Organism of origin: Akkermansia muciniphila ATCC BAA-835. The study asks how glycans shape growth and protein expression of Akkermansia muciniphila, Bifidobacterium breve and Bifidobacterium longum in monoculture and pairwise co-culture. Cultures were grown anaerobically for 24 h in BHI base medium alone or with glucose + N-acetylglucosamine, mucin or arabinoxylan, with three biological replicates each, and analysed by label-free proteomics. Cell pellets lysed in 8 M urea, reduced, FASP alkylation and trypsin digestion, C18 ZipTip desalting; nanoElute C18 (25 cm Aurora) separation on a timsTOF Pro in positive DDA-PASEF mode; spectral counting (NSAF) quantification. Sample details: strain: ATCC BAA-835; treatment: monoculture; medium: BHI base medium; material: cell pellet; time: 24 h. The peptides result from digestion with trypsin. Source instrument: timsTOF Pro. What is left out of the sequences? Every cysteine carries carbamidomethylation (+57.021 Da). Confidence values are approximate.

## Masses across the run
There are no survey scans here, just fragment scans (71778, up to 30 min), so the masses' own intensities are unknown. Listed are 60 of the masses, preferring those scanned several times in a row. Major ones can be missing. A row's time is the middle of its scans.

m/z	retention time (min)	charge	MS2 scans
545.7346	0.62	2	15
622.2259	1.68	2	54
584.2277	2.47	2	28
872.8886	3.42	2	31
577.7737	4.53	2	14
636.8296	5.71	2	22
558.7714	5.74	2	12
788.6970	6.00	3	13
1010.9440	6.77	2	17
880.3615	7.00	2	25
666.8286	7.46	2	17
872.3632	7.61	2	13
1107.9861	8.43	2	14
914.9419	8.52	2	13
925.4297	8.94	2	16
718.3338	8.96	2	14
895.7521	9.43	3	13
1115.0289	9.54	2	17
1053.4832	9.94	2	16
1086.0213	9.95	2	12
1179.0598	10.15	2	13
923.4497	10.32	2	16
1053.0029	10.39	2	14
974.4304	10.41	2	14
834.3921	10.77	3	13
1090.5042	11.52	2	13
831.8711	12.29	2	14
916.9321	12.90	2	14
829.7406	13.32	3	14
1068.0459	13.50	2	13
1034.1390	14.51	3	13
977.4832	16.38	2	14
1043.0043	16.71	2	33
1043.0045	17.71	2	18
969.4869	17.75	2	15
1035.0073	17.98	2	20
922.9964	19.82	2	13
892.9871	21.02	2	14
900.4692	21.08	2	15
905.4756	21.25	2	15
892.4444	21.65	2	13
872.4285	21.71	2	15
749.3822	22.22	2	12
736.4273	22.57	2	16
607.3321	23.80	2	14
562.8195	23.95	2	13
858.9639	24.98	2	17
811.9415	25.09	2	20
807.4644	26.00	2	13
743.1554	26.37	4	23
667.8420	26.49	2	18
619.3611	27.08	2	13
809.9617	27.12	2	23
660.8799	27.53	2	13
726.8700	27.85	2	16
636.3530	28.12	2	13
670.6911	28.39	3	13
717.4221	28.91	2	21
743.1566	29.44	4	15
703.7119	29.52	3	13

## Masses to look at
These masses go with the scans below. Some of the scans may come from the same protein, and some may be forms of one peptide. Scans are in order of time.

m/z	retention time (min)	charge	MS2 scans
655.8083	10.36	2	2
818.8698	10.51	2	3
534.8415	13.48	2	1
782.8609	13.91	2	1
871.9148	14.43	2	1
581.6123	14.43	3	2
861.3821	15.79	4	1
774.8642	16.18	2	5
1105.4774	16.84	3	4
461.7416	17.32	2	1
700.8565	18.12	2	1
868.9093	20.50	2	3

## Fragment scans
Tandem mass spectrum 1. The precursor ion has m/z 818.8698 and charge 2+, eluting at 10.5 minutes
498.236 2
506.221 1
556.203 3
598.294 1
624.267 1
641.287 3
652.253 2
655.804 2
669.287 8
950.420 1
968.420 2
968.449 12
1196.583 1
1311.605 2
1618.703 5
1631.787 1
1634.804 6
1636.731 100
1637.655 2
Assigned peaks: 1636.731 is parent, 968.449 is b8, 669.287 is b5, 641.287 is a5, 556.203 is b4, 498.236 is y4, 652.253 is b5-NH3, 655.804 is y12²⁺, 950.420 is b8-H2O, 598.294 is y11²⁺
Top hit: YYDNLPTTGNEHGR (90%)
Protein: Fumarate hydratase class I (Amuc_2144, B2UPS4)

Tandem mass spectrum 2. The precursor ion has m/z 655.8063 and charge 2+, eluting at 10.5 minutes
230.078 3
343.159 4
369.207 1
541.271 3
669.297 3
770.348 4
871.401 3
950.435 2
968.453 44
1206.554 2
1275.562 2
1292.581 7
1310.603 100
Assigned peaks: 1310.603 is parent, 968.453 is y9, 343.159 is b3, 770.348 is y7, 230.078 is b2, 541.271 is b5, 669.297 is y6, 871.401 is y8, 950.435 is y9-H2O
Top hit: DNLPTTGNEHGR (90%)
Protein: Fumarate hydratase class I (Amuc_2144, B2UPS4)

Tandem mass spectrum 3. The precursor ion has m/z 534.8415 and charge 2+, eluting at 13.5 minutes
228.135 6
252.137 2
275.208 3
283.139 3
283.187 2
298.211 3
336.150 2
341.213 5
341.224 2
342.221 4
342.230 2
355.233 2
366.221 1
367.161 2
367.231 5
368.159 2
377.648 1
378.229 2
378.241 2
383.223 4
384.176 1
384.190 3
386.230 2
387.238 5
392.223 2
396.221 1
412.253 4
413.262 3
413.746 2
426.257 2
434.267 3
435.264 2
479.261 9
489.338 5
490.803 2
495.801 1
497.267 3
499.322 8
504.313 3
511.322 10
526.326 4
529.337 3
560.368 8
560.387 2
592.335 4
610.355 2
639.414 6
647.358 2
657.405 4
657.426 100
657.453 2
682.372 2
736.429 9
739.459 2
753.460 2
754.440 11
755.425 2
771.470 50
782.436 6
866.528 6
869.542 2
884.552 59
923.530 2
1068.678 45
Assigned peaks: 657.426 is y6, 884.552 is y8, 771.470 is y7, 1068.678 is parent, 754.440 is y7-NH3, 511.322 is PATLK internal, 499.322 is y9²⁺, 560.368 is y5, 639.414 is y6-H2O, 228.135 is LN internal, 489.338 is y4, 526.326 is parent-NH3²⁺, 412.253 is b4, 298.211 is b3, 275.208 is y2, 434.267 is y8-NH3²⁺, 283.139 is NPA internal, 753.460 is y7-H2O, 396.221 is LNPA internal
Top hit: ALLNPATLKK (99%)
Protein: Fumarate hydratase class I (Amuc_2144, B2UPS4)

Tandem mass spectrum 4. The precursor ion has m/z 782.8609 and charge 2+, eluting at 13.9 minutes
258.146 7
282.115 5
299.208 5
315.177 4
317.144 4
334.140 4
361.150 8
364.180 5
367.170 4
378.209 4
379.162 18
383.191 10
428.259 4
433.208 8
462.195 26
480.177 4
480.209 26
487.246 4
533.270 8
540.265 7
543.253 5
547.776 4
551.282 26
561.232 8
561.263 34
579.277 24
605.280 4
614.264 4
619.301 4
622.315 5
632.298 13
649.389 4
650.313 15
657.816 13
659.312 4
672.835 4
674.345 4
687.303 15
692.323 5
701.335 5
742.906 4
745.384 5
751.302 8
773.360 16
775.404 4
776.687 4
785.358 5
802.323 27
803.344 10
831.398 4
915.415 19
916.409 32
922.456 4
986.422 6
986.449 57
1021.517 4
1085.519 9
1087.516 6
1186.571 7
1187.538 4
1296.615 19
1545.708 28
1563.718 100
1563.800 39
Assigned peaks: 986.449 is y8, 561.263 is b5-H2O, 802.323 is y6, 551.282 is a5, 462.195 is b4-H2O, 480.209 is b4, 579.277 is b5, 1296.615 is y11-H2O, 915.415 is y7, 379.162 is b3, 687.303 is y5, 650.313 is b6, 657.816 is y11²⁺, 632.298 is b6-H2O, 1085.519 is y9, 361.150 is b3-H2O, 1186.571 is y10, 540.265 is y4, 258.146 is y2-H2O, 745.384 is b7-H2O, 701.335 is y12²⁺, 622.315 is a6, 692.323 is y12-H2O²⁺, 922.456 is y8-CH4SO, 317.144 is SQT internal, 1021.517 is y9-CH4SO
Top hit: YSQTVALDM(ox)YTEK (99%)
Protein: Fumarate hydratase class I (Amuc_2144, B2UPS4)

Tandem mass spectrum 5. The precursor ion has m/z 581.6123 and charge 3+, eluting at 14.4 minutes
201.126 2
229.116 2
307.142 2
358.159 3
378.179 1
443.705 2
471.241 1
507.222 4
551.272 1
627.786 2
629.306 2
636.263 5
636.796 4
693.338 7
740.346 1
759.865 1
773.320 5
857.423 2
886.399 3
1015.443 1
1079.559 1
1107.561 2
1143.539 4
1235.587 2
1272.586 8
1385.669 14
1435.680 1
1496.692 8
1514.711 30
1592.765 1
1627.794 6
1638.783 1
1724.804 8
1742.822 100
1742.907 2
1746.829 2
Assigned peaks: 1742.822 is parent, 1514.711 is y12, 1385.669 is y11, 1272.586 is y10, 1496.692 is y12-H2O, 693.338 is y11²⁺, 1627.794 is y13, 773.320 is y6, 636.263 is y5, 636.796 is y10²⁺, 1143.539 is y9, 507.222 is y4, 358.159 is b3, 886.399 is y7, 1107.561 is b9, 857.423 is b7, 201.126 is a2, 229.116 is b2, 443.705 is y7²⁺, 627.786 is y10-H2O²⁺, 307.142 is y2, 1015.443 is y8, 471.241 is b4, 378.179 is y3
Top hit: DLELEKELHEEACK (99%)
Protein: Fumarate hydratase class I (Amuc_2144, B2UPS4)

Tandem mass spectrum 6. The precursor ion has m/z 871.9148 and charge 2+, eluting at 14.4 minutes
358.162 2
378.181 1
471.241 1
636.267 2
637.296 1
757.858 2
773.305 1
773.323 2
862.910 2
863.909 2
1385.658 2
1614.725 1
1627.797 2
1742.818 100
Same neutral mass as scan 5, at another charge and at about the same time. The peaks in common include that scan's b3, b4, y3, y5, y6, y11 and y13.
Assigned peaks: 1742.818 is parent, 773.323 is y6, 636.267 is y5, 1385.658 is y11, 1627.797 is y13, 358.162 is b3, 862.910 is parent-H2O²⁺, 757.858 is y12²⁺, 378.181 is y3, 471.241 is b4
Top hit: DLELEKELHEEACK (90%)
Protein: Fumarate hydratase class I (Amuc_2144, B2UPS4)

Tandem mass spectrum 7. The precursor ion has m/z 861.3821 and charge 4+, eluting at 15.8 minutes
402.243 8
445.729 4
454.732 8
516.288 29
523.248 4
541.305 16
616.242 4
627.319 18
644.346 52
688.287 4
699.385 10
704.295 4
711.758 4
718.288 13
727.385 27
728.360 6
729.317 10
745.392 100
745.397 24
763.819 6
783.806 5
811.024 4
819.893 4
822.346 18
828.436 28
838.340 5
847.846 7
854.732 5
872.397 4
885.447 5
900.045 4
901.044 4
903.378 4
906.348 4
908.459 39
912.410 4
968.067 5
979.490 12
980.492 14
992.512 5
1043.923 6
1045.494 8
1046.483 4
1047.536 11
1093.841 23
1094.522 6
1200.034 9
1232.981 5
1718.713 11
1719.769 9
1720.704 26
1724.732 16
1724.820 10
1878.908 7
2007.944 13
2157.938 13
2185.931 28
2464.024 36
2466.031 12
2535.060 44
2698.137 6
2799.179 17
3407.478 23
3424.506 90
Assigned peaks: 644.346 is y5, 2535.060 is b22, 908.459 is y7, 2464.024 is b21, 516.288 is y4, 2185.931 is b19, 828.436 is b7, 727.385 is b6, 745.397 is y6, 627.319 is y5-NH3, 2799.179 is b24, 541.305 is b5, 980.492 is y8 iso1, 2157.938 is a19, 718.288 is b12²⁺, 2007.944 is y17, 979.490 is y8, 729.317 is b19³⁺, 454.732 is y7²⁺, 1045.494 is b9, 402.243 is y3, 1878.908 is y16, 2698.137 is b23, 1043.923 is b18²⁺, 1094.522 is y9, 728.360 is y6-NH3, 968.067 is y24³⁺, 885.447 is b8, 900.045 is b23³⁺, 903.378 is b15²⁺, 445.729 is y7-H2O²⁺, 523.248 is b9²⁺
Top hit: KGQQVWTGCDDCEQLSHGVYDAYTQNNLR (99%)
Protein: Fumarate hydratase class I (Amuc_2144, B2UPS4)

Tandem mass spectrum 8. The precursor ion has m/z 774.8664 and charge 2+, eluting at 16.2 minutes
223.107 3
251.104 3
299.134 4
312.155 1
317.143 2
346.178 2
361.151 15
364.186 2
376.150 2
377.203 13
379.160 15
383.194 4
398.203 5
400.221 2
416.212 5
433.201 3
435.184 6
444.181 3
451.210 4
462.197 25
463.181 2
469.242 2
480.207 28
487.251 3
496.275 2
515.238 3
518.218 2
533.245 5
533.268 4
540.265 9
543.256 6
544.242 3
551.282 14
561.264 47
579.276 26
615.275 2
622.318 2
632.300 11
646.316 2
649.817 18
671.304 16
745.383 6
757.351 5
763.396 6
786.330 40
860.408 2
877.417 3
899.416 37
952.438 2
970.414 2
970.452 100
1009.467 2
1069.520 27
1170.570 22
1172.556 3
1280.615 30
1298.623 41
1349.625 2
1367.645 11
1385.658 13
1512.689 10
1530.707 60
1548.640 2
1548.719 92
Compared with scan 4, the neutral mass is about 15.99 Da lighter. Recurring here: scan 4's b3, b4, b5 and y4. Shifted by that mass: that scan's y5 to 671.304, y6 to 786.330, y7 to 899.416, y8 to 970.452, y9 to 1069.520.
Assigned peaks: 970.452 is y8, 1548.719 is parent, 561.264 is b5-H2O, 1298.623 is y11, 786.330 is y6, 899.416 is y7, 1280.615 is y11-H2O, 480.207 is b4, 1069.520 is y9, 579.276 is b5, 462.197 is b4-H2O, 1170.570 is y10, 649.817 is y11²⁺, 671.304 is y5, 361.151 is b3-H2O, 379.160 is b3, 551.282 is a5, 1385.658 is y12, 377.203 is y3, 632.300 is b6-H2O, 1367.645 is y12-H2O, 540.265 is y4, 745.383 is b7-H2O, 763.396 is b7, 416.212 is SQTV internal, 299.134 is SQT-H2O internal, 223.107 is a2, 251.104 is b2, 317.143 is SQT internal, 860.408 is b8-H2O, 952.438 is y8-H2O, 463.181 is b4-NH3, 1009.467 is b9
Top hit: YSQTVALDMYTEK (99%)
Protein: Fumarate hydratase class I (Amuc_2144, B2UPS4)

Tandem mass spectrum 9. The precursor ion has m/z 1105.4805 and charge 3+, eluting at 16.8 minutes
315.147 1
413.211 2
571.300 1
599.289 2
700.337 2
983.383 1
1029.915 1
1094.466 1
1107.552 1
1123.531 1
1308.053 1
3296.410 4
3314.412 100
Assigned peaks: 3314.412 is parent, 700.337 is b6, 413.211 is b4, 599.289 is b5, 571.300 is a5, 1308.053 is y22²⁺
Top hit: GQQVWTGCDDCEQLSHGVYDAYTQNNLR (60%)
Protein: Fumarate hydratase class I (Amuc_2144, B2UPS4), if the peptide is right

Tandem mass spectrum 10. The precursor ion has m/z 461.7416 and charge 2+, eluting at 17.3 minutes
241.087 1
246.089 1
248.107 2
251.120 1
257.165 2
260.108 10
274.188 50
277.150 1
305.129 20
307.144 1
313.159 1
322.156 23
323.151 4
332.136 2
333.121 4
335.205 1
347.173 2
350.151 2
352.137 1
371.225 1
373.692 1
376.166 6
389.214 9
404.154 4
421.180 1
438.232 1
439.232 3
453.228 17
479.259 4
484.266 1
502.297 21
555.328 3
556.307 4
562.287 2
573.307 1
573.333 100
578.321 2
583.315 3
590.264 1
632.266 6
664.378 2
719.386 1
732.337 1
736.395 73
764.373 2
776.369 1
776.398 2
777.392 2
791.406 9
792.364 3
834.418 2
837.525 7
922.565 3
Assigned peaks: 573.333 is y5, 736.395 is y6, 274.188 is y2, 322.156 is a2, 502.297 is y4, 453.228 is parent-NH3²⁺, 389.214 is y3, 556.307 is y5-NH3, 555.328 is y5-H2O, 257.165 is y2-NH3, 332.136 is b2-H2O, 350.151 is b2, 421.180 is b3
Top hit: WYALDVR (99%)
Protein: Fumarate hydratase class I (Amuc_2144, B2UPS4)

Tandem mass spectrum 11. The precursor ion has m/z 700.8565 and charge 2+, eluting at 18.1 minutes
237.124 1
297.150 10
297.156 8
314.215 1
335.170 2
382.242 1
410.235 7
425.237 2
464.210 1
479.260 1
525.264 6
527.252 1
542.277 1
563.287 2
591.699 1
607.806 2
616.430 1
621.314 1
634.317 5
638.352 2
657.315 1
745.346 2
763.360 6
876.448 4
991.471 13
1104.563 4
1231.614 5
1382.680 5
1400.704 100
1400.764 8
Assigned peaks: 1400.704 is parent, 991.471 is y9, 297.156 is b3, 410.235 is b4, 763.360 is y7, 525.264 is b5, 634.317 is y6, 876.448 is y8, 1104.563 is y10, 638.352 is b6, 607.806 is y11-H2O²⁺, 745.346 is y7-H2O, 563.287 is y5, 335.170 is y3, 382.242 is a4, 621.314 is b6-NH3, 464.210 is y4
Top hit: PAQIDLEAVEGMK (50%); PAQIDIEAVEGMK (50%)
Mass alone cannot separate the I and L versions.
Protein: Fumarate hydratase class I (Amuc_2144, B2UPS4)

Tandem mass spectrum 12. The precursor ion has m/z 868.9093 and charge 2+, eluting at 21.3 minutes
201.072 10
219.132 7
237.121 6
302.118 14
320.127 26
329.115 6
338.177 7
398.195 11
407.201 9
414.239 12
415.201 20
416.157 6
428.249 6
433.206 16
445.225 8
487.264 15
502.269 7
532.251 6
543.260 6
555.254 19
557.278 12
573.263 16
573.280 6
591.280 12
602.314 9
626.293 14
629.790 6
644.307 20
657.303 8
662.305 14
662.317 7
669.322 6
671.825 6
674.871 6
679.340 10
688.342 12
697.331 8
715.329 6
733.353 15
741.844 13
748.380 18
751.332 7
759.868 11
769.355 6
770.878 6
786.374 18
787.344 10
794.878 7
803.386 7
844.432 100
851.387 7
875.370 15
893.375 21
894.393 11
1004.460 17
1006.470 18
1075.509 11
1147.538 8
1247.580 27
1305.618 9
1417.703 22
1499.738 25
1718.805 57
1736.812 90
Assigned peaks: 844.432 is y7, 1736.812 is parent, 1247.580 is y11, 320.127 is b3, 1417.703 is y13, 893.375 is b9, 644.307 is b7-H2O, 415.201 is b4-H2O, 786.374 is b15²⁺, 1004.460 is y8, 573.263 is b6-H2O, 433.206 is b4, 733.353 is b8, 875.370 is b9-H2O, 487.264 is y4, 302.118 is b3-H2O, 741.844 is b14-H2O²⁺, 591.280 is b6, 1075.509 is y9, 759.868 is y14²⁺, 201.072 is b2-H2O, 662.317 is b7, 803.386 is y15²⁺, 237.121 is y2
Top hit: MSTLGTAACPPYHIAF (99%)
Protein: Fumarate hydratase class I (Amuc_2144, B2UPS4)

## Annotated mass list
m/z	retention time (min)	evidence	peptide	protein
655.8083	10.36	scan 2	DNLPTTGNEHGR	Fumarate hydratase class I (B2UPS4)
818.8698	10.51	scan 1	YYDNLPTTGNEHGR	Fumarate hydratase class I (B2UPS4)
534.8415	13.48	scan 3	ALLNPATLKK	Fumarate hydratase class I (B2UPS4)
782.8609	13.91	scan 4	YSQTVALDM(ox)YTEK	Fumarate hydratase class I (B2UPS4)
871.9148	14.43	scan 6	DLELEKELHEEACK	Fumarate hydratase class I (B2UPS4)
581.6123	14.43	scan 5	DLELEKELHEEACK	Fumarate hydratase class I (B2UPS4)
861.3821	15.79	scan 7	KGQQVWTGCDDCEQLSHGVYDAYTQNNLR	Fumarate hydratase class I (B2UPS4)
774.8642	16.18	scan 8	YSQTVALDMYTEK	Fumarate hydratase class I (B2UPS4)
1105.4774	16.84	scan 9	GQQVWTGCDDCEQLSHGVYDAYTQNNLR (uncertain)	Fumarate hydratase class I (B2UPS4), if the peptide is right
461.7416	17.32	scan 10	WYALDVR	Fumarate hydratase class I (B2UPS4)
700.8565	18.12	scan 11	PAQIDLEAVEGMK (I or L uncertain)	Fumarate hydratase class I (B2UPS4)
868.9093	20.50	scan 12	MSTLGTAACPPYHIAF	Fumarate hydratase class I (B2UPS4)

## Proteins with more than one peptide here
- Scans 1, 2, 3, 4, 5, 6, 7, 8, 10, 11 and 12: 9 peptides of Fumarate hydratase class I (Amuc_2144, B2UPS4). These scans cover residues 117-158, 165-177, 201-210, 216-231, 252-265, 269-282 and 293-299 of its 548 residues. Scan 9 may belong here too.